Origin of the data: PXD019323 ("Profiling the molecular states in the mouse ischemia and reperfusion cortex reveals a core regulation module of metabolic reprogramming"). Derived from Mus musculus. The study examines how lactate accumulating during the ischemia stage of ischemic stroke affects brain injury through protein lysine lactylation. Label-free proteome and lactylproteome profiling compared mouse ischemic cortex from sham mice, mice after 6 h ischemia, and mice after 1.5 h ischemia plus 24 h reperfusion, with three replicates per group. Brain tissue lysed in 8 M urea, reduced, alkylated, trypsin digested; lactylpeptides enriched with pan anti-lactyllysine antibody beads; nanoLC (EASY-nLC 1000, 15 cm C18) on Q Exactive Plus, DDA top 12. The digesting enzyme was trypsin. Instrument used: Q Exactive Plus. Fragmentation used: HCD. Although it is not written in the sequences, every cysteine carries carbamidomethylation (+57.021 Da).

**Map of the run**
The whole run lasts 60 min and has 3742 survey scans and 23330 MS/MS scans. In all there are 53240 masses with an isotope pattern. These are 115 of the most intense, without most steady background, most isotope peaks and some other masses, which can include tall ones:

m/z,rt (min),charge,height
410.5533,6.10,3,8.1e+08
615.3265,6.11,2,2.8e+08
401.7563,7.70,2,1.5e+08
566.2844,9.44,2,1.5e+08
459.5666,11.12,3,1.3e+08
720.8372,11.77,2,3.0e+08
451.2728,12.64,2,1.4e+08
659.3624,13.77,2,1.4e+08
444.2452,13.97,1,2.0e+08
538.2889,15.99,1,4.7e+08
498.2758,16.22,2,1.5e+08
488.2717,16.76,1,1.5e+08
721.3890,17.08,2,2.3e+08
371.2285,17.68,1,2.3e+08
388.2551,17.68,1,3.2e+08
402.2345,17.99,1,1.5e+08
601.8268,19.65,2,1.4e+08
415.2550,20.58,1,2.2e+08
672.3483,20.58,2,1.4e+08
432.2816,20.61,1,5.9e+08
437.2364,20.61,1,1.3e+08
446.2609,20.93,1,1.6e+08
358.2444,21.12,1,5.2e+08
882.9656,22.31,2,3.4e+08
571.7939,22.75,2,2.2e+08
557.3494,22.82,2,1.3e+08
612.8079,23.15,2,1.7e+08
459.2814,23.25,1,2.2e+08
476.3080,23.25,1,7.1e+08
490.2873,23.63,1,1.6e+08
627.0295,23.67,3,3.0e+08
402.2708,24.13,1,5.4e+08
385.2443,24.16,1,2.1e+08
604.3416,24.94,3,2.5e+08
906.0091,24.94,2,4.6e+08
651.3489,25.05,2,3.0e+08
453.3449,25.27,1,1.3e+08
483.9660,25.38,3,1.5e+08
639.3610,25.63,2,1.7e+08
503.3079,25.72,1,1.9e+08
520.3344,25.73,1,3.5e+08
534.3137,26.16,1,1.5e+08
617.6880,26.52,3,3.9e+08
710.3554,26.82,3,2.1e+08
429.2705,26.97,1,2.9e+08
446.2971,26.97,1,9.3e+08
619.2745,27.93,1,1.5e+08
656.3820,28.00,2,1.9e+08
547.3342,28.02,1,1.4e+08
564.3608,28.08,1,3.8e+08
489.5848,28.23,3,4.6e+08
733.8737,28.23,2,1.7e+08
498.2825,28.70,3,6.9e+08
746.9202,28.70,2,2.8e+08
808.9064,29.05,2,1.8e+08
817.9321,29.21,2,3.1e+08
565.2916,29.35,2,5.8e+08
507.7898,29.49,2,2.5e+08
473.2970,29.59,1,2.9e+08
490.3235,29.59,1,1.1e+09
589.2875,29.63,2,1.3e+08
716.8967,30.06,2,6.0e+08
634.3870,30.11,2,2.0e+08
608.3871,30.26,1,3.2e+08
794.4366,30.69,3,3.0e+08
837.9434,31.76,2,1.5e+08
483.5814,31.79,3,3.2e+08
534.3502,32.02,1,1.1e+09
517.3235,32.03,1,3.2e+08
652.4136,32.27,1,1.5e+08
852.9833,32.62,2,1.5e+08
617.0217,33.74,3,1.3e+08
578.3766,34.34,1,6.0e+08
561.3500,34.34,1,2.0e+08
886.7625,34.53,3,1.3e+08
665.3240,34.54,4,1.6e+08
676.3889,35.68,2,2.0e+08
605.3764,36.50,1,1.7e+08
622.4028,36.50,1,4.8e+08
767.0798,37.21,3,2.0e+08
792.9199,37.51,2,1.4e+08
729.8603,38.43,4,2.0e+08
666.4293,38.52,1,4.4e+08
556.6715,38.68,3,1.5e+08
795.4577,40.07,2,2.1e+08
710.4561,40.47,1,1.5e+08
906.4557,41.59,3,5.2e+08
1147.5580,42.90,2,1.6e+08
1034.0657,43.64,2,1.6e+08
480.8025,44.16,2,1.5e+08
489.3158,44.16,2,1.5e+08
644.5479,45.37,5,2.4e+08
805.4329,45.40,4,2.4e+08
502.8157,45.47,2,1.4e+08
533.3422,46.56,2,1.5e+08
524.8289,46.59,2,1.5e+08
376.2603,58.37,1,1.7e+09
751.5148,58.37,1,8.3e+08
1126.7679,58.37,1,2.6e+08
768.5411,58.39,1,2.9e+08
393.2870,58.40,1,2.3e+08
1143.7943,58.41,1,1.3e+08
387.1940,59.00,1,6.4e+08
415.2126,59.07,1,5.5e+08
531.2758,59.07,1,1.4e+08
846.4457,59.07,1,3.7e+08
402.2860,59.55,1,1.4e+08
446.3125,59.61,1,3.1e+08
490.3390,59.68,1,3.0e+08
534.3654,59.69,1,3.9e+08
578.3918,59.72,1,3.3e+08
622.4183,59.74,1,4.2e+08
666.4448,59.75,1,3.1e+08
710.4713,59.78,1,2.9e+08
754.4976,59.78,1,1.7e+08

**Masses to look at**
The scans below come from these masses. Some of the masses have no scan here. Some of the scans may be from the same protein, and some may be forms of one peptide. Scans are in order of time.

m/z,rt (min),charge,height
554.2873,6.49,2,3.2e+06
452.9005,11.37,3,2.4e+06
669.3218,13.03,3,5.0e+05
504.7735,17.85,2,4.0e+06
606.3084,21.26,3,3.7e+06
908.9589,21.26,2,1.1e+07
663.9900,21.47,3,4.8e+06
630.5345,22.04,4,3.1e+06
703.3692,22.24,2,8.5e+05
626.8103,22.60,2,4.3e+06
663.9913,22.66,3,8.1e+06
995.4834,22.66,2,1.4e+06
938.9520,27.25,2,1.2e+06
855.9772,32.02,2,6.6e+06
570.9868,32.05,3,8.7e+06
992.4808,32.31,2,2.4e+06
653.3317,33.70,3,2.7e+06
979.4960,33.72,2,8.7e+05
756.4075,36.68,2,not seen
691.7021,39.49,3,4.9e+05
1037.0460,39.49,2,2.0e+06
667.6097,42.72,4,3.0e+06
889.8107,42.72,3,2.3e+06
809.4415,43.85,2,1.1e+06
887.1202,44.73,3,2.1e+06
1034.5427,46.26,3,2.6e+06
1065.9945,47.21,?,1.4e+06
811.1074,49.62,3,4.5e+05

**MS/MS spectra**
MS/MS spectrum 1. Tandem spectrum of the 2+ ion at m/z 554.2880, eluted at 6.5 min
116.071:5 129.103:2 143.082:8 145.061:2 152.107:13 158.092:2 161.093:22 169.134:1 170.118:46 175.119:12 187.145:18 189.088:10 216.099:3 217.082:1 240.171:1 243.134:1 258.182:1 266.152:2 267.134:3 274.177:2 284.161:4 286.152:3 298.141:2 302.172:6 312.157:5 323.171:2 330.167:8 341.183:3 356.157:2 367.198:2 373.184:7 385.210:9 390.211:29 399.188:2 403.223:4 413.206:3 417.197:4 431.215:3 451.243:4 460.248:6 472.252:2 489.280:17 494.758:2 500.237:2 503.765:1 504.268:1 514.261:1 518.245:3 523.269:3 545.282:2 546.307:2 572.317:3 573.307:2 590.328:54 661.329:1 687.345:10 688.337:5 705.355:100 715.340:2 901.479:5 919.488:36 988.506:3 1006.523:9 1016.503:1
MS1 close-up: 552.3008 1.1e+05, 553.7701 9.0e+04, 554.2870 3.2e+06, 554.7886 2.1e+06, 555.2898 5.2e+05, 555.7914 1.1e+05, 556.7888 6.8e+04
Likeliest peptide: TSK[hydroxyisobutyryl]DTVSQR
Certainty: high, 90%
Source protein: AP-2 complex subunit alpha-2 (Ap2a2, P17427)
Identified fragments:
ion	m/z
y1-NH3	158.092
a2	161.093
y1	175.119
b2	189.088
int SQ	216.099
int DT	217.082
int SK[hydroxyisobutyryl]-CO	274.177
int SK[hydroxyisobutyryl]-H2O	284.161
y2-NH3	286.152
int SK[hydroxyisobutyryl]	302.172
int K[hydroxyisobutyryl]D	330.167
y3-NH3	373.184
b3-H2O	385.210
y3	390.211
int SK[hydroxyisobutyryl]D-H2O	399.188
b3	403.223
int K[hydroxyisobutyryl]DT-H2O	413.206
int SK[hydroxyisobutyryl]D	417.197
int K[hydroxyisobutyryl]DT	431.215
y7-H2O 2+	451.243
y7 2+	460.248
y4-NH3	472.252
y4	489.280
y8-H2O 2+	494.758
b4-H2O	500.237
y8 2+	503.765
y8 2+ 13C	504.268
b4	518.245
p-H2O 2+	545.282
y5-H2O	572.317
y5-NH3	573.307
y5	590.328
y6-H2O	687.345
y6	705.355
y7-H2O	901.479
y7	919.488
y8-H2O	988.506
y8	1006.523

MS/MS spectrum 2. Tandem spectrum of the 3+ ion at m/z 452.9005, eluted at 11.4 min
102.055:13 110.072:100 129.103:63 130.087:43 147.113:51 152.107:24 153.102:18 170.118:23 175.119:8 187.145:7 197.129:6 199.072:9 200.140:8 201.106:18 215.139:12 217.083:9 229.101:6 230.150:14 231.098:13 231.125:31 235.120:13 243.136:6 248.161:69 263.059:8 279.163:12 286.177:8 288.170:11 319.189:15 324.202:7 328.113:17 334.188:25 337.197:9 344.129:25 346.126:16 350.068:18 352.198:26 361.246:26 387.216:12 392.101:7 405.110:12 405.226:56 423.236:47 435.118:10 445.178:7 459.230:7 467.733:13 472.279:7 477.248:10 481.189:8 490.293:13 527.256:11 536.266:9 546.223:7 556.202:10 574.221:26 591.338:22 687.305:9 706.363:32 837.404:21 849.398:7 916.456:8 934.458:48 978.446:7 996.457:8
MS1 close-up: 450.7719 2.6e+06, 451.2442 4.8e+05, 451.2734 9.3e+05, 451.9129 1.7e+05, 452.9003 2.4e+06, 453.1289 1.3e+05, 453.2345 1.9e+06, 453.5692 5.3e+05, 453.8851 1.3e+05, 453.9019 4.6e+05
Likeliest peptide: AK[hydroxyisobutyryl]HPMDTEITK
Certainty: high, 85%
Source protein: AP-2 complex subunit alpha-2 (Ap2a2, P17427)
Identified fragments:
ion	m/z
imm. E	102.055
imm. H	110.072
y1-H2O	129.103
y1-NH3	130.087
y1	147.113
int IT-CO	187.145
int IT-H2O	197.129
int DT-H2O	199.072
int PM-CO	201.106
int IT	215.139
int DT	217.083
int PM	229.101
y2-H2O	230.150
int TE	231.098
int HP	235.120
int EI	243.136
y2	248.161
b2	286.177
int K[hydroxyisobutyryl]H-CO	324.202
int DTE-H2O	328.113
int PMD	344.129
int DTE	346.126
int K[hydroxyisobutyryl]H	352.198
y3	361.246
b3-H2O	405.226
b3	423.236
int PMDT	445.178
y8 2+	467.733
y4-H2O	472.279
int HPMD	481.189
y4	490.293
y9-H2O 2+	527.256
y9 2+	536.266
int PMDTE	574.221
y5	591.338
int PMDTEI	687.305
y6	706.363
y7	837.404
b7-H2O	849.398
y8-H2O	916.456
y8	934.458
b8-H2O	978.446
b8	996.457

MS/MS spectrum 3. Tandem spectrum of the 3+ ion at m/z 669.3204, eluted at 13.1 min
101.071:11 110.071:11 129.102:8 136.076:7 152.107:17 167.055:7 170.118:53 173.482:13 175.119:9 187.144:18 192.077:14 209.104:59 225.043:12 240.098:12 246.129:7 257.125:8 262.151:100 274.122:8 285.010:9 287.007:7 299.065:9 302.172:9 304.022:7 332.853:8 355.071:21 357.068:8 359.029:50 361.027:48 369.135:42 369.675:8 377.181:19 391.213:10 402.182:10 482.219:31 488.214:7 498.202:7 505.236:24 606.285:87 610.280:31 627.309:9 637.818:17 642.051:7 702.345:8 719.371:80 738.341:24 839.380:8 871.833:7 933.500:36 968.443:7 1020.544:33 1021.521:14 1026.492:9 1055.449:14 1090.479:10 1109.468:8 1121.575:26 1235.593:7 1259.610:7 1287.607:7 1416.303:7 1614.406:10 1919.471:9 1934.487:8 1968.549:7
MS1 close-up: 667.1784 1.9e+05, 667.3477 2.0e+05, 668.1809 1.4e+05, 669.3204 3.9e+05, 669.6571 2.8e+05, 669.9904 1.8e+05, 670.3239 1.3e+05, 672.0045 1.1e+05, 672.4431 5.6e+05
Likeliest peptide: AHCIQQM[Oxidation]TSK[hydroxyisobutyryl]LTQDSR
Certainty: high, 90%
Source protein: Septin-5 (Septin5, Q9Z2Q6)
Identified fragments:
ion	m/z
imm. Q	101.071
imm. H	110.071
y1	175.119
b2	209.104
int CI-CO	246.129
int QQ	257.125
y2	262.151
int CI	274.122
int SK[hydroxyisobutyryl]	302.172
b3	369.135
b6 2+	369.675
y3	377.181
int CIQ	402.182
b4	482.219
y4-NH3	488.214
y4	505.236
y5	606.285
b5	610.280
y6-NH3	702.345
y6	719.371
b6	738.341
y7	933.500
y8	1020.544
b9-H2O	1055.449
y9	1121.575
b10	1287.607

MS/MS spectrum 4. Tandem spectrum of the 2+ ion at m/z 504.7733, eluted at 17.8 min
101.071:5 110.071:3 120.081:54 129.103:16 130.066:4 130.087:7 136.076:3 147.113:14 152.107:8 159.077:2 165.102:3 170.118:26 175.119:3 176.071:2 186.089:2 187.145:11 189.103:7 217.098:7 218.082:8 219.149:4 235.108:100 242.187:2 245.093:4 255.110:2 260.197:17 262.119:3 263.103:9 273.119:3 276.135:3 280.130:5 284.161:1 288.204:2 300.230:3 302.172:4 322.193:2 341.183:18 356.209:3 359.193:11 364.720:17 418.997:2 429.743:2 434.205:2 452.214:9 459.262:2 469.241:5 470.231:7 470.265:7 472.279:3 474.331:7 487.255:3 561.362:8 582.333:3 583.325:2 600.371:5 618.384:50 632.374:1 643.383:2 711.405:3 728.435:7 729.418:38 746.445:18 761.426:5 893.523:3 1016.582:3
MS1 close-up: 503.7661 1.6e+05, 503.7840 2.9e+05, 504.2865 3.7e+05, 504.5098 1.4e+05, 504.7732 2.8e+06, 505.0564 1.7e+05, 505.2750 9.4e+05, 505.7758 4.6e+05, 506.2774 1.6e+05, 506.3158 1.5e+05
Likeliest peptide: DFQGSK[hydroxyisobutyryl]LK
Certainty: high, 90%
Source protein: RNA-binding protein EWS (Ewsr1, Q61545)
Identified fragments:
ion	m/z
imm. Q	101.071
imm. F	120.081
y1-H2O	129.103
y1-NH3	130.087
y1	147.113
int QG	186.089
a2	235.108
y2-H2O	242.187
b2-H2O	245.093
int QGS-H2O	255.110
y2	260.197
b2	263.103
int QGS	273.119
int FQ	276.135
int SK[hydroxyisobutyryl]-H2O	284.161
int SK[hydroxyisobutyryl]	302.172
int GSK[hydroxyisobutyryl]-H2O	341.183
int GSK[hydroxyisobutyryl]	359.193
y6-H2O 2+	364.720
int GSK[hydroxyisobutyryl]L	472.279
y3	474.331
int QGSK[hydroxyisobutyryl]	487.255
y4	561.362
y5-H2O	600.371
y5	618.384
y6-H2O	728.435
y6-NH3	729.418
y6	746.445
y7	893.523

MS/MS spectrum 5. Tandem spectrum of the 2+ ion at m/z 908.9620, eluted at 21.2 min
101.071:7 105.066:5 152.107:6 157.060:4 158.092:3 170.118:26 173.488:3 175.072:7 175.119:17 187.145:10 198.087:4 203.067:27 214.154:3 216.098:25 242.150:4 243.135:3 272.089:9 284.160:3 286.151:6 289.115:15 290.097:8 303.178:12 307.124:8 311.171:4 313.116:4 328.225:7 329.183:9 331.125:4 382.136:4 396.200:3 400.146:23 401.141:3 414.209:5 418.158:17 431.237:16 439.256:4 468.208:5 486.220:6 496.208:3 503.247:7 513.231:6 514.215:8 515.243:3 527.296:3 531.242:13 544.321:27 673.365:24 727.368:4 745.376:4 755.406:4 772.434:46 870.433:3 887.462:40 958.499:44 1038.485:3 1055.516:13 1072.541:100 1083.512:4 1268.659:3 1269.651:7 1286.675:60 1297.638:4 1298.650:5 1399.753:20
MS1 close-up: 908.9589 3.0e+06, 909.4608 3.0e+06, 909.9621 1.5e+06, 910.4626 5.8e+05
Likeliest peptide: SDSQLK[hydroxyisobutyryl]NADVELQQR
Certainty: high, 90%
Source protein: AP-2 complex subunit alpha-2 (Ap2a2, P17427)
Identified fragments:
ion	m/z
imm. Q	101.071
y1-NH3	158.092
a2	175.072
y1	175.119
int SQ-H2O	198.087
b2	203.067
int QL-CO	214.154
int SQ	216.098
int QL	242.150
int EL	243.135
b3-H2O	272.089
y2-NH3	286.151
b3	290.097
y2	303.178
int DSQ-H2O	313.116
int LK[hydroxyisobutyryl]	328.225
int K[hydroxyisobutyryl]N	329.183
int DSQ	331.125
b4-H2O	400.146
y3-NH3	414.209
b4	418.158
y3	431.237
a5	503.247
b5-H2O	513.231
b5-NH3	514.215
y4-NH3	527.296
b5	531.242
y4	544.321
y5	673.365
b6-H2O	727.368
b6	745.376
y6-NH3	755.406
y6	772.434
y7-NH3	870.433
y7	887.462
y8	958.499
y9-NH3	1055.516
y9	1072.541
y10-H2O	1268.659
y10-NH3	1269.651
y10	1286.675
y11	1399.753

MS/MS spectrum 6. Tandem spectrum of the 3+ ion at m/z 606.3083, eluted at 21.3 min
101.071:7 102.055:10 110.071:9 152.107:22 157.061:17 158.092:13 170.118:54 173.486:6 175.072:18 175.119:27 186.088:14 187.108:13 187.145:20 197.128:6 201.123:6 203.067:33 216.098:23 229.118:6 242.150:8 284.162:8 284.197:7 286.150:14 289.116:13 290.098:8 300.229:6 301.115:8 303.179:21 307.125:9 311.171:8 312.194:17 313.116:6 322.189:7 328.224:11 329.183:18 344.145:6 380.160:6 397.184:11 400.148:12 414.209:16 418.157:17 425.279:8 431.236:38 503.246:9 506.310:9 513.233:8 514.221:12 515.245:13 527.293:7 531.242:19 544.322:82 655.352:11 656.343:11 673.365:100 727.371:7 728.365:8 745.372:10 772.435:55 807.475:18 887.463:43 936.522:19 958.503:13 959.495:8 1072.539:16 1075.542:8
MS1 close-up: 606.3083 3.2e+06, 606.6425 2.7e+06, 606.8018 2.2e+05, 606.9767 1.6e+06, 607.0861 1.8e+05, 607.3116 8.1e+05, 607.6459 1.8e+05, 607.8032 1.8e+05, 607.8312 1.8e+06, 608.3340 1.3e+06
Same neutral mass as scan 5, in a different charge state and at about the same time. Shared peaks include scan 5's y2, y3, y4, y5, y6, y7, y8 and y9.
Likeliest peptide: SDSQLK[hydroxyisobutyryl]NADVELQQR
Certainty: high, 90%
Source protein: AP-2 complex subunit alpha-2 (Ap2a2, P17427)
Identified fragments:
ion	m/z
imm. Q	101.071
imm. E	102.055
y1-NH3	158.092
a2	175.072
y1	175.119
int NA	186.088
int VE-CO	201.123
b2	203.067
int SQ	216.098
int VE	229.118
int QL	242.150
y2-NH3	286.150
b3	290.098
int LK[hydroxyisobutyryl]-CO	300.229
int NAD	301.115
y2	303.179
int LK[hydroxyisobutyryl]	328.224
int K[hydroxyisobutyryl]N	329.183
int DVE	344.145
b4-H2O	400.148
y3-NH3	414.209
b4	418.157
y3	431.236
a5	503.246
b5-H2O	513.233
b5-NH3	514.221
int K[hydroxyisobutyryl]NAD	515.245
y4-NH3	527.293
b5	531.242
y4	544.322
y5-H2O	655.352
y5-NH3	656.343
y5	673.365
b6-H2O	727.371
b6	745.372
y6	772.435
y7	887.463
y8	958.503
y9	1072.539

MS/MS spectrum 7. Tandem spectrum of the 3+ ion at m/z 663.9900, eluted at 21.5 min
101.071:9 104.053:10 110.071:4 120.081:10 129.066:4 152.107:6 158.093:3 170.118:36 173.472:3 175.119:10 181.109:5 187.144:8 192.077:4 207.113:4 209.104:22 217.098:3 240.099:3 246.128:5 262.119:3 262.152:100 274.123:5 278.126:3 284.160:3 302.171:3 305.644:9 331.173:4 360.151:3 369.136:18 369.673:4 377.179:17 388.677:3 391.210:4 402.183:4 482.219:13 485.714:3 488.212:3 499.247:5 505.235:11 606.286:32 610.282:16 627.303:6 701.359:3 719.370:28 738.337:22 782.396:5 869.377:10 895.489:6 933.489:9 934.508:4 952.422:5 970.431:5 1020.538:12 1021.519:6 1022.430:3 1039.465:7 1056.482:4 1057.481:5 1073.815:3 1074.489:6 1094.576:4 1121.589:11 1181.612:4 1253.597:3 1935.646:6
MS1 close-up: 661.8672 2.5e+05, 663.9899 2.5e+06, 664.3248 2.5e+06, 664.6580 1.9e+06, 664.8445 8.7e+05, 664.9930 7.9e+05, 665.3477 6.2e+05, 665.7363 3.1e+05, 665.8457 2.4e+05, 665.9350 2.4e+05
Against scan 3, this peptide measures about 15.99 Da lighter. Recurring here: that scan's y1, y2, y3, y4, y5, y6, y8 and y9.
Likeliest peptide: AHCIQQMTSK[hydroxyisobutyryl]LTQDSR
Certainty: high, 90%
Source protein: Septin-5 (Septin5, Q9Z2Q6)
Identified fragments:
ion	m/z
imm. Q	101.071
imm. M	104.053
imm. H	110.071
y1-NH3	158.093
y1	175.119
a2	181.109
b2	209.104
int CI-CO	246.128
y2	262.152
int CI	274.123
int SK[hydroxyisobutyryl]-H2O	284.160
int SK[hydroxyisobutyryl]	302.171
b5 2+	305.644
y3-NH3	360.151
b3	369.136
b6 2+	369.673
y3	377.179
int CIQ	402.183
b4	482.219
b8 2+	485.714
y4-NH3	488.212
y4	505.235
y5	606.286
b5	610.282
y6-H2O	701.359
y6	719.370
b6	738.337
b7	869.377
b8-H2O	952.422
b8	970.431
y8	1020.538
y9	1121.589

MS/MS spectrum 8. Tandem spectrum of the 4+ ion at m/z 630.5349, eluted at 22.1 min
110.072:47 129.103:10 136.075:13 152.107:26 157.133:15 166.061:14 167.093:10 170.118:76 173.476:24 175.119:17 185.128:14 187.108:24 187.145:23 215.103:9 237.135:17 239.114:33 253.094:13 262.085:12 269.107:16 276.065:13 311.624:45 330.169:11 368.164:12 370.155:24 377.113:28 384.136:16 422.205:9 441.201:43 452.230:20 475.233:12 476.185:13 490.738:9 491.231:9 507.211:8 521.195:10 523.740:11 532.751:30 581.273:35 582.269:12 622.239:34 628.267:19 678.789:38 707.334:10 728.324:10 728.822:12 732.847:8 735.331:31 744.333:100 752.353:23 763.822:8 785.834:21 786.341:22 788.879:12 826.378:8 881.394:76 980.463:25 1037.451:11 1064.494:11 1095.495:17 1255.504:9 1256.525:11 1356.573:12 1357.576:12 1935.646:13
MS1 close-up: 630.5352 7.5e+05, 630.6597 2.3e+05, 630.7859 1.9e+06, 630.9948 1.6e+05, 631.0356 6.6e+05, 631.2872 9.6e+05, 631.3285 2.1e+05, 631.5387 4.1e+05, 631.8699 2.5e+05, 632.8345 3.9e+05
Likeliest peptide: THMHDLK[hydroxyisobutyryl]DVTCDVHYENYR
Certainty: high, 90%
Source protein: Septin-5 (Septin5, Q9Z2Q6)
Identified fragments:
ion	m/z
imm. H	110.072
imm. Y	136.075
y1	175.119
int DV-CO	187.108
int DV	215.103
int VH	237.135
b2	239.114
int HD	253.094
int TC	262.085
int HM	269.107
int CD	276.065
b5 2+	311.624
int K[hydroxyisobutyryl]D	330.169
b6 2+	368.164
b3	370.155
int TCD	377.113
int MHD	384.136
b10 3+	422.205
y6 2+	441.201
y3	452.230
b7 2+	475.233
int DVTC	476.185
y7 2+	490.738
b4	507.211
int HMHD	521.195
b8-H2O 2+	523.740
b8 2+	532.751
y4	581.273
b9 2+	582.269
b5	622.239
y9 2+	628.267
y10 2+	678.789
a6	707.334
y11 2+	728.324
y11 2+ 13C	728.822
b6	735.331
y5	744.333
y12 2+	785.834
y12 2+ 13C	786.341
y6	881.394
y7	980.463
b8	1064.494
y8	1095.495
y9	1255.504
y10	1356.573
y10 13C	1357.576

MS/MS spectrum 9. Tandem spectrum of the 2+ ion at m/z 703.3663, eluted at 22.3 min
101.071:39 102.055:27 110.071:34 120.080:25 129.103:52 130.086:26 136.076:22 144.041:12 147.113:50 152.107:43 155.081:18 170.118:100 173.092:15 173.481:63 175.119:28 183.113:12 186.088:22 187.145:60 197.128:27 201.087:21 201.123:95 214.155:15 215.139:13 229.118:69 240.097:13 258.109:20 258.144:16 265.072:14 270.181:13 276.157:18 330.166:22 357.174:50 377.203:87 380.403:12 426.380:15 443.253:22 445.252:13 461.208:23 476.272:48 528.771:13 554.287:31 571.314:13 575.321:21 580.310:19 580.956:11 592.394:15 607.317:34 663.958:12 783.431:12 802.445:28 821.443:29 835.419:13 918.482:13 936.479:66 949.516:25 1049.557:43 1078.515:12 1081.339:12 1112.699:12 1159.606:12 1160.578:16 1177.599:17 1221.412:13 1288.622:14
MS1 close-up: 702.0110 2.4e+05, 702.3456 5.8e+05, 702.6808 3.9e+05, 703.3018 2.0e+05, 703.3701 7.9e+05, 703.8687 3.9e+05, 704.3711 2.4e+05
Likeliest peptide: VEQLDK[hydroxyisobutyryl]MVTEK
Certainty: high, 90%
Source protein: Adenylosuccinate lyase (Adsl, P54822)
Identified fragments:
ion	m/z
imm. Q	101.071
imm. E	102.055
y1-H2O	129.103
y1-NH3	130.086
y1	147.113
a2	201.123
b2	229.118
y2-H2O	258.144
y2	276.157
int VTE	330.166
b3	357.174
y3	377.203
int LDK[hydroxyisobutyryl]	443.253
int DK[hydroxyisobutyryl]M	461.208
y4	476.272
y9-H2O 2+	580.310
y5	607.317
y6	821.443
y7	936.479
y8	1049.557
y9-H2O	1159.606
y9-NH3	1160.578
y9	1177.599

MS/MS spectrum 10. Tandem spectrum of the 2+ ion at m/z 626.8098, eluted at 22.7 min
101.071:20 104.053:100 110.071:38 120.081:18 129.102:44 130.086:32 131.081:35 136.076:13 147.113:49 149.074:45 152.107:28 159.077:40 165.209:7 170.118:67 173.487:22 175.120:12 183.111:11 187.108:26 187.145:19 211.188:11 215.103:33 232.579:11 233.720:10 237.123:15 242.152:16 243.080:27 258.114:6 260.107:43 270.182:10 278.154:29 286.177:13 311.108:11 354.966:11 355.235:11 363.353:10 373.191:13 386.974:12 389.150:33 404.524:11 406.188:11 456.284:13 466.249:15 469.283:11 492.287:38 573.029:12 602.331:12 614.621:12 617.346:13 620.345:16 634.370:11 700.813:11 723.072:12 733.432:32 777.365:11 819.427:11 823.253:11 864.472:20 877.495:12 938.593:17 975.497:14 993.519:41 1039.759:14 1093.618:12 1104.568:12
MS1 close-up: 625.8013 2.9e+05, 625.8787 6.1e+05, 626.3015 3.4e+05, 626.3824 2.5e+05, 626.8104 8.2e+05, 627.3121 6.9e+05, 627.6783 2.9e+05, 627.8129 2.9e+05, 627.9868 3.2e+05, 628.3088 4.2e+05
Likeliest peptide: MQEMLQK[hydroxyisobutyryl]MK
Certainty: high, 90%
Source protein: Septin-5 (Septin5, Q9Z2Q6)
Identified fragments:
ion	m/z
imm. Q	101.071
imm. M	104.053
y1-H2O	129.102
y1-NH3	130.086
y1	147.113
b2-NH3	243.080
b2	260.107
y2	278.154
int MLQ	373.191
b3	389.150
int LQK[hydroxyisobutyryl]	456.284
y3	492.287
y4	620.345
y5	733.432
y6	864.472
y7-H2O	975.497
y7	993.519

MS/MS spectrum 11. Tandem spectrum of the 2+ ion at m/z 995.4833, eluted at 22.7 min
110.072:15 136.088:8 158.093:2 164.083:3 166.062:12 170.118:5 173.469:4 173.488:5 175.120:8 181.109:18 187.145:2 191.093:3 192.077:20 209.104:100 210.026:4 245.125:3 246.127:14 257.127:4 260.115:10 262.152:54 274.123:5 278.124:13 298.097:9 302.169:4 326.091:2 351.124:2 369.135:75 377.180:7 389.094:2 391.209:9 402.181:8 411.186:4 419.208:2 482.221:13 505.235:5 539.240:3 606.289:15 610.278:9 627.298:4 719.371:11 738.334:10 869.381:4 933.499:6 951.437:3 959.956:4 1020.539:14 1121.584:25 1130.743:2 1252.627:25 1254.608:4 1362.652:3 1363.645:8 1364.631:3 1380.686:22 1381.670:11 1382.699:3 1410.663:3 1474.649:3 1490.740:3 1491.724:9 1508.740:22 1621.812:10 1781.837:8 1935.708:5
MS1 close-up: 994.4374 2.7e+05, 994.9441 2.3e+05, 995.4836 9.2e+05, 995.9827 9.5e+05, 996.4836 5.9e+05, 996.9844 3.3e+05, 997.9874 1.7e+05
Same neutral mass as scan 7, in a different charge state. Shared peaks include that scan's y1, y2, y3, y4, y5, y6, y8 and y9.
Likeliest peptide: AHCIQQMTSK[hydroxyisobutyryl]LTQDSR
Certainty: high, 90%
Source protein: Septin-5 (Septin5, Q9Z2Q6)
Identified fragments:
ion	m/z
imm. H	110.072
y1-NH3	158.093
y1	175.120
a2	181.109
b2-H2O	191.093
b2	209.104
y2-NH3	245.125
int CI-CO	246.127
int QQ	257.127
y2	262.152
int CI	274.123
int HC	298.097
b3-H2O	351.124
b3	369.135
y3	377.180
int CIQ	402.181
b4	482.221
y4	505.235
int HCIQ	539.240
y5	606.289
b5	610.278
b10-H2O 2+	627.298
y6	719.371
b6	738.334
b7	869.381
y7	933.499
y15-NH3 2+	951.437
y15 2+	959.956
y8	1020.539
y9	1121.584
y10	1252.627
y11-H2O	1362.652
y11-NH3	1363.645
y11	1380.686
y12-H2O	1490.740
y12-NH3	1491.724
y12	1508.740
y13	1621.812
y14	1781.837

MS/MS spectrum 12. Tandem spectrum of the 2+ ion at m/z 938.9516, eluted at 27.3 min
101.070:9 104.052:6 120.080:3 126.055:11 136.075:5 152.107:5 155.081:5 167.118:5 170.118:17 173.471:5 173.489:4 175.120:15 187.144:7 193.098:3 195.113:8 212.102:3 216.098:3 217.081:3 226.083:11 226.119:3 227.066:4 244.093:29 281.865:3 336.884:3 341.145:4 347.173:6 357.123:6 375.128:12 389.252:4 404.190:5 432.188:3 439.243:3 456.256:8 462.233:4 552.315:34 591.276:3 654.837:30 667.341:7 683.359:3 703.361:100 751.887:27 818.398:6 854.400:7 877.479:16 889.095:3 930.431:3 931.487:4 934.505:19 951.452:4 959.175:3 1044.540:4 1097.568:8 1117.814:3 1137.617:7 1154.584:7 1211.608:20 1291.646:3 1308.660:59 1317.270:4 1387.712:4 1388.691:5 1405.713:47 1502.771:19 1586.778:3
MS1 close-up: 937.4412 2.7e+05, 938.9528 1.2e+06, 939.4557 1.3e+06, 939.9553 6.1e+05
Likeliest peptide: QDMPPPGGYGPIDYK[hydroxyisobutyryl]R
Certainty: high, 90%
Source protein: NADH dehydrogenase [ubiquinone] 1 alpha subcomplex subunit 13 (Ndufa13, Q9ERS2)
Identified fragments:
ion	m/z
a1	101.070
imm. M	104.052
imm. Y	136.075
int PG	155.081
int PP-CO	167.118
y1	175.120
int PP	195.113
int PGG	212.102
a2	216.098
b2-H2O	226.083
b2-NH3	227.066
b2	244.093
b3-H2O	357.123
y2	389.252
int PGGYG	432.188
y3	552.315
y11 2+	654.837
y4	667.341
y12 2+	703.361
y13 2+	751.887
y6	877.479
p-NH3 2+	930.431
y7	934.505
y8	1097.568
y9	1154.584
y10	1211.608
y11-NH3	1291.646
y11	1308.660
y12-H2O	1387.712
y12-NH3	1388.691
y12	1405.713
y13	1502.771

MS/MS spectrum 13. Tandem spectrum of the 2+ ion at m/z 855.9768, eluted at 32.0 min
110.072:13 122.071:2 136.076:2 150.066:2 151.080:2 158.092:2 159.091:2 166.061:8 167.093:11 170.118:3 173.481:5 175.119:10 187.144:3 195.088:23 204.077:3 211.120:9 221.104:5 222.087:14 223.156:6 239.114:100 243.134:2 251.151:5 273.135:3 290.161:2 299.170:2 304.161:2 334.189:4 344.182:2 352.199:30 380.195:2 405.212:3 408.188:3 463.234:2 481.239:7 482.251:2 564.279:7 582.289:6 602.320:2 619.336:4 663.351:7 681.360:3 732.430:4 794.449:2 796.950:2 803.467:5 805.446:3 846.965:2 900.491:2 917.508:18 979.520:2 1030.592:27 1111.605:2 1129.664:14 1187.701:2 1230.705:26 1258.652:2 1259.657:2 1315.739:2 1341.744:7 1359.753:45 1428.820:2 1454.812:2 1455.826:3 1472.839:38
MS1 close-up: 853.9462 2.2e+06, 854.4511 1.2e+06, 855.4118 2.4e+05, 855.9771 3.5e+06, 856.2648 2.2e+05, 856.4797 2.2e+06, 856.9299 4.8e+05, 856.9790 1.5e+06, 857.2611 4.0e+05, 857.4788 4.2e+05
Likeliest peptide: THIETVINALK[hydroxyisobutyryl]TER
Certainty: high, 90%
Source protein: AP-2 complex subunit alpha-2 (Ap2a2, P17427)
Identified fragments:
ion	m/z
imm. H	110.072
y1-NH3	158.092
y1	175.119
a2	211.120
b2-H2O	221.104
int HI-CO	223.156
b2	239.114
int IE	243.134
int HI	251.151
int INA	299.170
y2	304.161
b3-H2O	334.189
int IET	344.182
b3	352.199
int HIE	380.195
y3	405.212
b4-H2O	463.234
b4	481.239
b5-H2O	564.279
b5	582.289
y4-NH3	602.320
y4	619.336
b6-H2O	663.351
b6	681.360
y5	732.430
b7	794.449
y13-NH3 2+	796.950
y6	803.467
y13 2+	805.446
p-H2O 2+	846.965
y7-NH3	900.491
y7	917.508
b9	979.520
y8	1030.592
y9	1129.664
y10	1230.705
y11-H2O	1341.744
y11	1359.753
y12-H2O	1454.812
y12-NH3	1455.826
y12	1472.839

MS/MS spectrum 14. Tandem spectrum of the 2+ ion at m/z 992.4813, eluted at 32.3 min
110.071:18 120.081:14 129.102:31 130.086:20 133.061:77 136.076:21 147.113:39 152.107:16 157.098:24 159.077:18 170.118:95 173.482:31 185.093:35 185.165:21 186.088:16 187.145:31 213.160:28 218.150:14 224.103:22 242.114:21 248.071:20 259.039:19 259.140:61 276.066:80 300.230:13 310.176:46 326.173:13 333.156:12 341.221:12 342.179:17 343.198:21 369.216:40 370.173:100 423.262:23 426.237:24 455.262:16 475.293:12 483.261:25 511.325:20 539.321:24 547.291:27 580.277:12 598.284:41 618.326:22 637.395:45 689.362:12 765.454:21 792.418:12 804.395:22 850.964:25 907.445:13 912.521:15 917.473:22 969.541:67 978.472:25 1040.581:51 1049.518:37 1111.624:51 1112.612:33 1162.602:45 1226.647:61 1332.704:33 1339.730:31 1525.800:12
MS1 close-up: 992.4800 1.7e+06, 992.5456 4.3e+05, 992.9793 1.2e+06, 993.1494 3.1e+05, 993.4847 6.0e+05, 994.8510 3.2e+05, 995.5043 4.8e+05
Likeliest peptide: DCPSGQLDAAGFQK[hydroxyisobutyryl]IYK
Certainty: high, 90%
Source protein: Neuronal calcium sensor 1 (Ncs1, Q8BNY6)
Identified fragments:
ion	m/z
imm. F	120.081
y1-H2O	129.102
y1-NH3	130.086
imm. Y	136.076
y1	147.113
int PSG-H2O	224.103
int PSG	242.114
a2	248.071
b2	276.066
y2	310.176
int GFQ	333.156
int PSGQ	370.173
y3	423.262
int PSGQL	483.261
int GFQK[hydroxyisobutyryl]	547.291
int PSGQLD	598.284
y4	637.395
y5	765.454
y6	912.521
y7	969.541
y8	1040.581
y9	1111.624
y10	1226.647
y11	1339.730

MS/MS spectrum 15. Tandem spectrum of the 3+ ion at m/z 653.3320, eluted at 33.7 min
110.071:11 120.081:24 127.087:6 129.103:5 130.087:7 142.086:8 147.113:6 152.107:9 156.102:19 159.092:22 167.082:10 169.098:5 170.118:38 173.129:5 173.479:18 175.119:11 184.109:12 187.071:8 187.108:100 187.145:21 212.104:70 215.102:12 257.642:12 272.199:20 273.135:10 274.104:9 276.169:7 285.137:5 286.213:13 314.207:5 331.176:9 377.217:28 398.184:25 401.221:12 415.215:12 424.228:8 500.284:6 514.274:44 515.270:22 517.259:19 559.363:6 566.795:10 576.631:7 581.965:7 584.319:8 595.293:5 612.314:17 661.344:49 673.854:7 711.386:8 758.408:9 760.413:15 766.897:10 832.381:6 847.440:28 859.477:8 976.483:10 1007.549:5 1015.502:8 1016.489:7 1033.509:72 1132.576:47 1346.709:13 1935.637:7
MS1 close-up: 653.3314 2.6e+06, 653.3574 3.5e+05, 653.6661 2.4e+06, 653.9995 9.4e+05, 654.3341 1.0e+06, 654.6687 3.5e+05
Likeliest peptide: DVPNWK[hydroxyisobutyryl]VGESVFHTTR
Certainty: high, 90%
Source protein: NADH dehydrogenase [ubiquinone] 1 alpha subcomplex subunit 13 (Ndufa13, Q9ERS2)
Identified fragments:
ion	m/z
imm. H	110.071
imm. F	120.081
imm. W	159.092
y1	175.119
int PN-CO	184.109
int GE	187.071
a2	187.108
int PN	212.104
b2	215.102
y4 2+	257.642
int GES	274.104
y2	276.169
int FH	285.137
int K[hydroxyisobutyryl]V-CO	286.213
int K[hydroxyisobutyryl]V	314.207
y5 2+	331.176
y3	377.217
int PNW	398.184
int WK[hydroxyisobutyryl]	401.221
y7-H2O 2+	415.215
y7 2+	424.228
y4	514.274
y9 2+	517.259
y10 2+	566.795
y14 3+	581.965
int PNWK[hydroxyisobutyryl]	612.314
y5	661.344
y11 2+	673.854
int PNWK[hydroxyisobutyryl]V	711.386
y6	760.413
y12 2+	766.897
y7	847.440
y8	976.483
y9-H2O	1015.502
y9-NH3	1016.489
y9	1033.509
y10	1132.576
y11	1346.709

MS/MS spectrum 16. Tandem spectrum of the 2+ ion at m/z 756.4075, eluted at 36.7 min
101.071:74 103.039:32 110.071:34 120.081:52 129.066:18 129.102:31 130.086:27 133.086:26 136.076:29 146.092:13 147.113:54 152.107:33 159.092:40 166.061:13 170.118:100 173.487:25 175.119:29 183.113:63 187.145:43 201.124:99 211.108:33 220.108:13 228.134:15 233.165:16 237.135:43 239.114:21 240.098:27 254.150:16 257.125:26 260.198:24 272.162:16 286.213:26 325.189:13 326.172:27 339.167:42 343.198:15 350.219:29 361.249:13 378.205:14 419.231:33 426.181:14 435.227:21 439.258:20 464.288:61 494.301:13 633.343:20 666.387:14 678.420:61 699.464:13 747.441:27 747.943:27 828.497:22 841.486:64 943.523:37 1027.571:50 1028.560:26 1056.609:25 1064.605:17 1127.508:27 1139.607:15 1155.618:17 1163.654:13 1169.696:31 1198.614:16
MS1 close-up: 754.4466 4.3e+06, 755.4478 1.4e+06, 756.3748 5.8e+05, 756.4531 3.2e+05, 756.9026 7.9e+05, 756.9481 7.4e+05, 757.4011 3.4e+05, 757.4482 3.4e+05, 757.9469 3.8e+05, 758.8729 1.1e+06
Likeliest peptide: EVQQWYK[hydroxyisobutyryl]GFIK
Certainty: high, 90%
Source protein: Neuronal calcium sensor 1 (Ncs1, Q8BNY6)
Identified fragments:
ion	m/z
imm. Q	101.071
imm. F	120.081
y1-H2O	129.102
y1-NH3	130.086
imm. Y	136.076
y1	147.113
imm. W	159.092
a2	201.124
b2-H2O	211.108
y2	260.198
b3-H2O	339.167
int K[hydroxyisobutyryl]GF	419.231
int YK[hydroxyisobutyryl]G	435.227
y4	464.288
y5	678.420
y6	841.486
y7	1027.571
y8	1155.618

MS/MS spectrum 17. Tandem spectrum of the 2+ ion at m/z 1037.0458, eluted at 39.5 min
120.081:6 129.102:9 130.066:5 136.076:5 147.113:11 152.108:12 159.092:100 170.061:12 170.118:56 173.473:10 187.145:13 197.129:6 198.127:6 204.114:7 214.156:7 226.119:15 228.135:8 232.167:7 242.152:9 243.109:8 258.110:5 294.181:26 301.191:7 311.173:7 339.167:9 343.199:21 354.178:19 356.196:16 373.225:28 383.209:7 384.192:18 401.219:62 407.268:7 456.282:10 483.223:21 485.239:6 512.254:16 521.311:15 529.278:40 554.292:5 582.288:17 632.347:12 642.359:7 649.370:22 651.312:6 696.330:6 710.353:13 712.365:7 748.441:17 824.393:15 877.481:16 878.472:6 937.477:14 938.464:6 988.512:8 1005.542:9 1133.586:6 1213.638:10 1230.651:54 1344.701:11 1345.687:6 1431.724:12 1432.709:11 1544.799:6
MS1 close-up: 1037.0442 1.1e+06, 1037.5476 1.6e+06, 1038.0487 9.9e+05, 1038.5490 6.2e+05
Likeliest peptide: WK[hydroxyisobutyryl]QLSNPQQEVQNIFK
Certainty: high, 90%
Source protein: AP-2 complex subunit alpha-2 (Ap2a2, P17427)
Identified fragments:
ion	m/z
imm. F	120.081
y1-H2O	129.102
y1	147.113
imm. W	159.092
int QL-CO	214.156
int PQ	226.119
int VQ	228.135
int QL	242.152
int QN	243.109
int QE	258.110
y2	294.181
int K[hydroxyisobutyryl]Q	343.199
int PQQ	354.178
int QNI	356.196
a2	373.225
b2-H2O	383.209
b2-NH3	384.192
b2	401.219
y3	407.268
int K[hydroxyisobutyryl]QL	456.282
int PQQE	483.223
int QQEV	485.239
b3-NH3	512.254
y4	521.311
b3	529.278
int PQQEV	582.288
y5-NH3	632.347
b4	642.359
y5	649.370
int PQQEVQ	710.353
b5-NH3	712.365
y6	748.441
y7	877.481
y8-NH3	988.512
y8	1005.542
y9	1133.586
y10-NH3	1213.638
y10	1230.651
y11	1344.701
y12	1431.724
y13	1544.799

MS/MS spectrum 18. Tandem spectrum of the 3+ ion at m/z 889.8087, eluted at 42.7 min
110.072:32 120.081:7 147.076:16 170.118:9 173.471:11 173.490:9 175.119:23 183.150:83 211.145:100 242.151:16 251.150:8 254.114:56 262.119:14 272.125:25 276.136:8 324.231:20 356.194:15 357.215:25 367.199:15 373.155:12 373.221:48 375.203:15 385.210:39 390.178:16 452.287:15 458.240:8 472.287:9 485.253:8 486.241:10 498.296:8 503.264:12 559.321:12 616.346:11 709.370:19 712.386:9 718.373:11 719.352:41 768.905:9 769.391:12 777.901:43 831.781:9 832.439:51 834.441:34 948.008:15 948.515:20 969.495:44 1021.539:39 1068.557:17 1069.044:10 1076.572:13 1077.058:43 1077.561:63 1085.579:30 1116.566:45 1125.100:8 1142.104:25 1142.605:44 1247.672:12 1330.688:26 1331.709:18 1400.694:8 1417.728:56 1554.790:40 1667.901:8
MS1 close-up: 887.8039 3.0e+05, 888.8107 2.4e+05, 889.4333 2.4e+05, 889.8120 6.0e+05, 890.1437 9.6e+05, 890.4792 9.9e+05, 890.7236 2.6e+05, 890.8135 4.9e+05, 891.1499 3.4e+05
Likeliest peptide: SSPLIQFNLLHSK[hydroxyisobutyryl]FHLCSVPTR
Certainty: high, 90%
Source protein: AP-2 complex subunit alpha-2 (Ap2a2, P17427)
Identified fragments:
ion	m/z
imm. H	110.072
imm. F	120.081
a2	147.076
y1	175.119
int PL-CO	183.150
int PL	211.145
int IQ	242.151
int LH	251.150
b3-H2O	254.114
int FN	262.119
b3	272.125
int QF	276.136
int PLI	324.231
y3-NH3	356.194
a4	357.215
b4-H2O	367.199
y3	373.221
int FNL	375.203
b4	385.210
int QFN	390.178
int PLIQ	452.287
y4	472.287
y8 2+	485.253
b5	498.296
int IQFN	503.264
y5	559.321
y11 2+	709.370
y6	719.352
y12-NH3 2+	769.391
y12 2+	777.901
y7	832.439
y13 2+	834.441
y15 2+	948.008
y15 2+ 13C	948.515
y8	969.495
y16 2+	1021.539
y17-H2O 2+	1076.572
y17-NH3 2+	1077.058
y17-NH3 2+ 13C	1077.561
y17 2+	1085.579
y9	1116.566
y18 2+	1142.104
y18 2+ 13C	1142.605
y10	1330.688
y11-NH3	1400.694
y11	1417.728
y12	1554.790

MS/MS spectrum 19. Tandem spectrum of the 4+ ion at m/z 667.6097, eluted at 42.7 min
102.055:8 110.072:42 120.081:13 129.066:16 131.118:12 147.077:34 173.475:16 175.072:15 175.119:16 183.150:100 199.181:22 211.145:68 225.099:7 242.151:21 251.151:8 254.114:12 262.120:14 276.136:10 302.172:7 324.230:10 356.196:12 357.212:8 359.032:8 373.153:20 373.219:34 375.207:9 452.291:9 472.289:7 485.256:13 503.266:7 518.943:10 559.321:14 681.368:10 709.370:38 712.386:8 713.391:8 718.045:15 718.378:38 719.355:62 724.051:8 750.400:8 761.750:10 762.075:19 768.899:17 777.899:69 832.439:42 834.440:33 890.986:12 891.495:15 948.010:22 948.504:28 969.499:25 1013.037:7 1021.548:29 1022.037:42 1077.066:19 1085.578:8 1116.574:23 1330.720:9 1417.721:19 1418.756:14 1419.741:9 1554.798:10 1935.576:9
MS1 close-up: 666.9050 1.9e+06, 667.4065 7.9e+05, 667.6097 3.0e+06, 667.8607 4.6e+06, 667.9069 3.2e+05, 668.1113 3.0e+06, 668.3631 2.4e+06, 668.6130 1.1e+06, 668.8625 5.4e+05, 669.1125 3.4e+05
Same neutral mass as scan 18, in a different charge state and at about the same time. Shared peaks include that scan's y11, y11 2+, y12, y12 2+, y13 2+, y15 2+, y16 2+ and y17 2+.
Likeliest peptide: SSPLIQFNLLHSK[hydroxyisobutyryl]FHLCSVPTR
Certainty: high, 90%
Source protein: AP-2 complex subunit alpha-2 (Ap2a2, P17427)
Identified fragments:
ion	m/z
imm. H	110.072
imm. F	120.081
a2	147.077
b2	175.072
y1	175.119
int PL-CO	183.150
int PL	211.145
int HS	225.099
int IQ	242.151
int LH	251.151
b3-H2O	254.114
int FN	262.120
int QF	276.136
int SK[hydroxyisobutyryl]	302.172
int PLI	324.230
y3-NH3	356.196
y3	373.219
int FNL	375.207
int PLIQ	452.291
y4	472.289
y8 2+	485.256
int IQFN	503.266
y12 3+	518.943
y5	559.321
y16 3+	681.368
y11 2+	709.370
y6	719.355
y17 3+	724.051
y18 3+	761.750
y12-H2O 2+	768.899
y12 2+	777.899
y7	832.439
y13 2+	834.440
y14 2+	890.986
y14 2+ 13C	891.495
y15 2+	948.010
y15 2+ 13C	948.504
y8	969.499
y16-NH3 2+	1013.037
y16 2+	1021.548
y17-NH3 2+	1077.066
y17 2+	1085.578
y9	1116.574
y10	1330.720
y11	1417.721
y12	1554.798

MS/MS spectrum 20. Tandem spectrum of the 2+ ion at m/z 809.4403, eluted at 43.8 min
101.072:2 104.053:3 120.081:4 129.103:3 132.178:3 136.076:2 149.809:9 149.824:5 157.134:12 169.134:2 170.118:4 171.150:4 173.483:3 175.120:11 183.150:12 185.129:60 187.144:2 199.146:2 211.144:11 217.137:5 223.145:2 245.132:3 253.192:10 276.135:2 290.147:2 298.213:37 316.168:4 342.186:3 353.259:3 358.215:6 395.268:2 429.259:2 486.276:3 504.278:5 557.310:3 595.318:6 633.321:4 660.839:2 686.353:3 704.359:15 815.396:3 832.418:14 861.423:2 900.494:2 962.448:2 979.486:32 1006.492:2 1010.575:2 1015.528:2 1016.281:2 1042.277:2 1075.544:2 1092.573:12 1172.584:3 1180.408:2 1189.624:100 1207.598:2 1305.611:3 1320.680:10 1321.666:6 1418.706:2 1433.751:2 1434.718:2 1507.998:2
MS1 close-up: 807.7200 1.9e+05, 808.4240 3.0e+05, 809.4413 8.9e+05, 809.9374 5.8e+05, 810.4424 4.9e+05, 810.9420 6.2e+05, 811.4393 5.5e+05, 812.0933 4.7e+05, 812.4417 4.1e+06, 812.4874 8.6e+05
Likeliest peptide: IALMPLFQAEK[hydroxyisobutyryl]DR
Certainty: high, 90%
Source protein: NADH dehydrogenase [ubiquinone] 1 alpha subcomplex subunit 13 (Ndufa13, Q9ERS2)
Identified fragments:
ion	m/z
imm. Q	101.072
imm. M	104.053
imm. F	120.081
a2	157.134
y1	175.120
int PL-CO	183.150
b2	185.129
int PL	211.144
int LM-CO	217.137
int LM	245.132
int FQ	276.135
y2	290.147
b3	298.213
int ALM	316.168
int LMP	342.186
int PLF	358.215
b4	429.259
int PLFQ	486.276
y3	504.278
int PLFQA	557.310
y9 2+	595.318
y4	633.321
y10 2+	660.839
y5-H2O	686.353
y5	704.359
y6-NH3	815.396
y6	832.418
y7	979.486
y8-NH3	1075.544
y8	1092.573
y9	1189.624
y11	1433.751

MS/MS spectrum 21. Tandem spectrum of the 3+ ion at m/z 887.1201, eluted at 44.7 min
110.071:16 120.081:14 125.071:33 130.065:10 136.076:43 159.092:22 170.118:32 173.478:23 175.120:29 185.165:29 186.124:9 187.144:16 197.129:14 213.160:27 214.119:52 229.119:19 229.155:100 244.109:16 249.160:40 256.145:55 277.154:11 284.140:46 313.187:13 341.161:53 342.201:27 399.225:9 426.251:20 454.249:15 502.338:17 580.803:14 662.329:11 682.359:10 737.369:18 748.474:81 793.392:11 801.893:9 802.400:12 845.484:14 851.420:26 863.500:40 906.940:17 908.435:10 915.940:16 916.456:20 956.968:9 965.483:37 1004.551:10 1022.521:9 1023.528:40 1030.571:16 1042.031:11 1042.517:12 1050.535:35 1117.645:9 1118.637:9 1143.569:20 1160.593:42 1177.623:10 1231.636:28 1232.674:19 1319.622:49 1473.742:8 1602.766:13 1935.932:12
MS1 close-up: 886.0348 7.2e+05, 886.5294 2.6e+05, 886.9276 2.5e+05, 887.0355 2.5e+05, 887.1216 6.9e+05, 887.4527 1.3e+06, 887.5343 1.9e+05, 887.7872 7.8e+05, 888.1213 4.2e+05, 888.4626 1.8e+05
Likeliest peptide: LYPWGIVEVENQAHCDFVK[hydroxyisobutyryl]LR
Certainty: high, 85%
Source protein: Septin-5 (Septin5, Q9Z2Q6)
Identified fragments:
ion	m/z
imm. H	110.071
imm. F	120.081
imm. Y	136.076
imm. W	159.092
y1	175.120
int IV-CO	185.165
int IV	213.160
int VE	229.119
int WG	244.109
a2	249.160
int PW-CO	256.145
b2	277.154
int PW	284.140
int PWG	341.161
int IVE	342.201
int GIVE	399.225
int PWGI	454.249
y3	502.338
y8 2+	580.803
int PWGIVE	682.359
y11 2+	737.369
y5	748.474
y12 2+	801.893
y12 2+ 13C	802.400
y6-H2O	845.484
y13 2+	851.420
y6	863.500
y14-H2O 2+	906.940
y14 2+	915.940
y15-NH3 2+	956.968
y15 2+	965.483
y7	1023.528
y17-NH3 2+	1042.031
y17 2+	1050.535
y18 2+	1143.569
y8	1160.593
y9	1231.636
y11	1473.742
y12	1602.766

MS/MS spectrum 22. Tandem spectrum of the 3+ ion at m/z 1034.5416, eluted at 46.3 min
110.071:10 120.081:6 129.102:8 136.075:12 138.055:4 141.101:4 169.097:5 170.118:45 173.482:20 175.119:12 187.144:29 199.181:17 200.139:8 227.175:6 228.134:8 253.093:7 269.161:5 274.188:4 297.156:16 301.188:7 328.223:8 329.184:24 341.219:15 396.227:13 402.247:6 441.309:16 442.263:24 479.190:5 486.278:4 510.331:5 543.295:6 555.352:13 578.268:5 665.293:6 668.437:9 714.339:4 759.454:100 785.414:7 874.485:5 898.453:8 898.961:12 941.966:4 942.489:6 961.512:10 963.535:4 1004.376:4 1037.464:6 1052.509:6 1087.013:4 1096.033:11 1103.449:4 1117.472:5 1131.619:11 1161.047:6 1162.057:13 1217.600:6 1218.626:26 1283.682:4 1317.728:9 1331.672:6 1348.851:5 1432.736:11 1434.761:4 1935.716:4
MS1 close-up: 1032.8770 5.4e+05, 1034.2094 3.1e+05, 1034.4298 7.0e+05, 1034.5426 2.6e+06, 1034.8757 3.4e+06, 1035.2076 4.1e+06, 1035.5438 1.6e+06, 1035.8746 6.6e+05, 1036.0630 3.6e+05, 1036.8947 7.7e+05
Likeliest peptide: ILK[hydroxyisobutyryl]NLIMSGYSPEHDVSGISDPFLQVR
Certainty: high, 90%
Source protein: AP-1 complex subunit gamma-1 (Ap1g1, P22892)
Identified fragments:
ion	m/z
imm. H	110.071
imm. F	120.081
imm. Y	136.075
y1	175.119
a2	199.181
int NL-CO	200.139
b2	227.175
int NL	228.134
int HD	253.093
y2	274.188
int K[hydroxyisobutyryl]N-CO	301.188
int LK[hydroxyisobutyryl]	328.223
int K[hydroxyisobutyryl]N	329.184
int NLI	341.219
y3	402.247
b3	441.309
int PEHD	479.190
b4	555.352
int PEHDVS	665.293
b5	668.437
y6	759.454
y14 2+	785.414
y7	874.485
y16 2+	898.453
y16 2+ 13C	898.961
y17 2+	941.966
b16 2+	942.489
y8	961.512
y20-NH3 2+	1087.013
y10	1131.619
y21 2+	1161.047
y22 2+	1217.600
y12	1317.728
y13	1432.736

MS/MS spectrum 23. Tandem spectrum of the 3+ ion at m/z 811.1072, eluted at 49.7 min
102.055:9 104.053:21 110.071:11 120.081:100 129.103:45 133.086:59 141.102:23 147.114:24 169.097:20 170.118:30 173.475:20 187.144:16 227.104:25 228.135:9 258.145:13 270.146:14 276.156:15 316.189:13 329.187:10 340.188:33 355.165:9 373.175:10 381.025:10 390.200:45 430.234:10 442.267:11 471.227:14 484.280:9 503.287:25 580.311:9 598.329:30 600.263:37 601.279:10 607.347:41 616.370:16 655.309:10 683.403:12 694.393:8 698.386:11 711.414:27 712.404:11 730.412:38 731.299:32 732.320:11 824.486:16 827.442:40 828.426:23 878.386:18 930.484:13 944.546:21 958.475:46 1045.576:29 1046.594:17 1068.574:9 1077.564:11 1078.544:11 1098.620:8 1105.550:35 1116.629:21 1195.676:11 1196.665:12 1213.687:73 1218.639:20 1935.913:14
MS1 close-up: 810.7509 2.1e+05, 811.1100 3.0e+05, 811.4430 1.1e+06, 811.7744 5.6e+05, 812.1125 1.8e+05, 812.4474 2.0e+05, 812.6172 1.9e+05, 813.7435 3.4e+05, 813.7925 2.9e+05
Likeliest peptide: KVPELMEMFLPATK[hydroxyisobutyryl]NLLNEK
Certainty: high, 90%
Source protein: AP-1 complex subunit gamma-1 (Ap1g1, P22892)
Identified fragments:
ion	m/z
imm. E	102.055
imm. M	104.053
imm. F	120.081
y1-H2O	129.103
int PA-CO	141.102
y1	147.114
int PA	169.097
int PE	227.104
int NL	228.135
y2-H2O	258.145
int PAT	270.146
y2	276.156
int TK[hydroxyisobutyryl]	316.189
int PEL	340.188
y3-NH3	373.175
y3	390.200
int TK[hydroxyisobutyryl]N	430.234
int K[hydroxyisobutyryl]NL	442.267
b8-NH3 2+	471.227
int PATK[hydroxyisobutyryl]	484.280
y4	503.287
y10 2+	607.347
y5	616.370
b6	698.386
y6-H2O	712.404
y6	730.412
b7	827.442
a8	930.484
y7	944.546
b8	958.475
y9-H2O	1098.620
b9	1105.550
y9	1116.629
y10-H2O	1195.676
y10-NH3	1196.665
y10	1213.687
b10	1218.639

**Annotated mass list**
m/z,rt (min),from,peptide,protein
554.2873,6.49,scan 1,TSK[hydroxyisobutyryl]DTVSQR,Ap2a2
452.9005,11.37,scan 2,AK[hydroxyisobutyryl]HPMDTEITK,Ap2a2
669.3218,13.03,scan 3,AHCIQQM[Oxidation]TSK[hydroxyisobutyryl]LTQDSR,Septin5
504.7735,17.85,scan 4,DFQGSK[hydroxyisobutyryl]LK,Ewsr1
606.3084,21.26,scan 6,SDSQLK[hydroxyisobutyryl]NADVELQQR,Ap2a2
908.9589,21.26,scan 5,SDSQLK[hydroxyisobutyryl]NADVELQQR,Ap2a2
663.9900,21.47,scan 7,AHCIQQMTSK[hydroxyisobutyryl]LTQDSR,Septin5
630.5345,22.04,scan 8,THMHDLK[hydroxyisobutyryl]DVTCDVHYENYR,Septin5
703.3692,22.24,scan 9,VEQLDK[hydroxyisobutyryl]MVTEK,Adsl
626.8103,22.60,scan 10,MQEMLQK[hydroxyisobutyryl]MK,Septin5
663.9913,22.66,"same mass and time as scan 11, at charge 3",AHCIQQMTSK[hydroxyisobutyryl]LTQDSR,Septin5
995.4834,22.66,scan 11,AHCIQQMTSK[hydroxyisobutyryl]LTQDSR,Septin5
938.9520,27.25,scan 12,QDMPPPGGYGPIDYK[hydroxyisobutyryl]R,Ndufa13
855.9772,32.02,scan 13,THIETVINALK[hydroxyisobutyryl]TER,Ap2a2
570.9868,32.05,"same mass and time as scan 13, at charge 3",THIETVINALK[hydroxyisobutyryl]TER,Ap2a2
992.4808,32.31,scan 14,DCPSGQLDAAGFQK[hydroxyisobutyryl]IYK,Ncs1
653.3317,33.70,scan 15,DVPNWK[hydroxyisobutyryl]VGESVFHTTR,Ndufa13
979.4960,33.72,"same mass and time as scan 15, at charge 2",DVPNWK[hydroxyisobutyryl]VGESVFHTTR,Ndufa13
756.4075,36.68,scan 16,EVQQWYK[hydroxyisobutyryl]GFIK,Ncs1
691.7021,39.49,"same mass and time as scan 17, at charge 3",WK[hydroxyisobutyryl]QLSNPQQEVQNIFK,Ap2a2
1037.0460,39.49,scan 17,WK[hydroxyisobutyryl]QLSNPQQEVQNIFK,Ap2a2
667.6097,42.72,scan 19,SSPLIQFNLLHSK[hydroxyisobutyryl]FHLCSVPTR,Ap2a2
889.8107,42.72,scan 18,SSPLIQFNLLHSK[hydroxyisobutyryl]FHLCSVPTR,Ap2a2
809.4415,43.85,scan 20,IALMPLFQAEK[hydroxyisobutyryl]DR,Ndufa13
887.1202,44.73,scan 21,LYPWGIVEVENQAHCDFVK[hydroxyisobutyryl]LR,Septin5
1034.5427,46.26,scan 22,ILK[hydroxyisobutyryl]NLIMSGYSPEHDVSGISDPFLQVR,Ap1g1
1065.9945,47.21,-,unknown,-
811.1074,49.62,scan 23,KVPELMEMFLPATK[hydroxyisobutyryl]NLLNEK,Ap1g1

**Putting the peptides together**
- Scans 1, 2, 5, 6, 13, 17, 18 and 19: 6 peptides of AP-2 complex subunit alpha-2 (Ap2a2, P17427). These scans cover residues 367-380, 516-537, 564-578, 840-866 and 921-929 of its 938 residues.
- Scans 3, 7, 8, 10, 11 and 21: 4 peptides of Septin-5 (Septin5, Q9Z2Q6). These scans cover residues 264-284, 290-324 and 355-363 of its 369 residues.
- Scans 12, 15 and 20: 3 peptides of NADH dehydrogenase [ubiquinone] 1 alpha subcomplex subunit 13 (Ndufa13, Q9ERS2). These scans cover residues 8-23, 69-81 and 100-115 of its 144 residues.
- Scans 14 and 16: 2 peptides of Neuronal calcium sensor 1 (Ncs1, Q8BNY6). These scans cover residues 26-53 of its 190 residues.
- Scans 22 and 23: 2 peptides of AP-1 complex subunit gamma-1 (Ap1g1, P22892). These scans cover residues 167-186 and 222-248 of its 822 residues.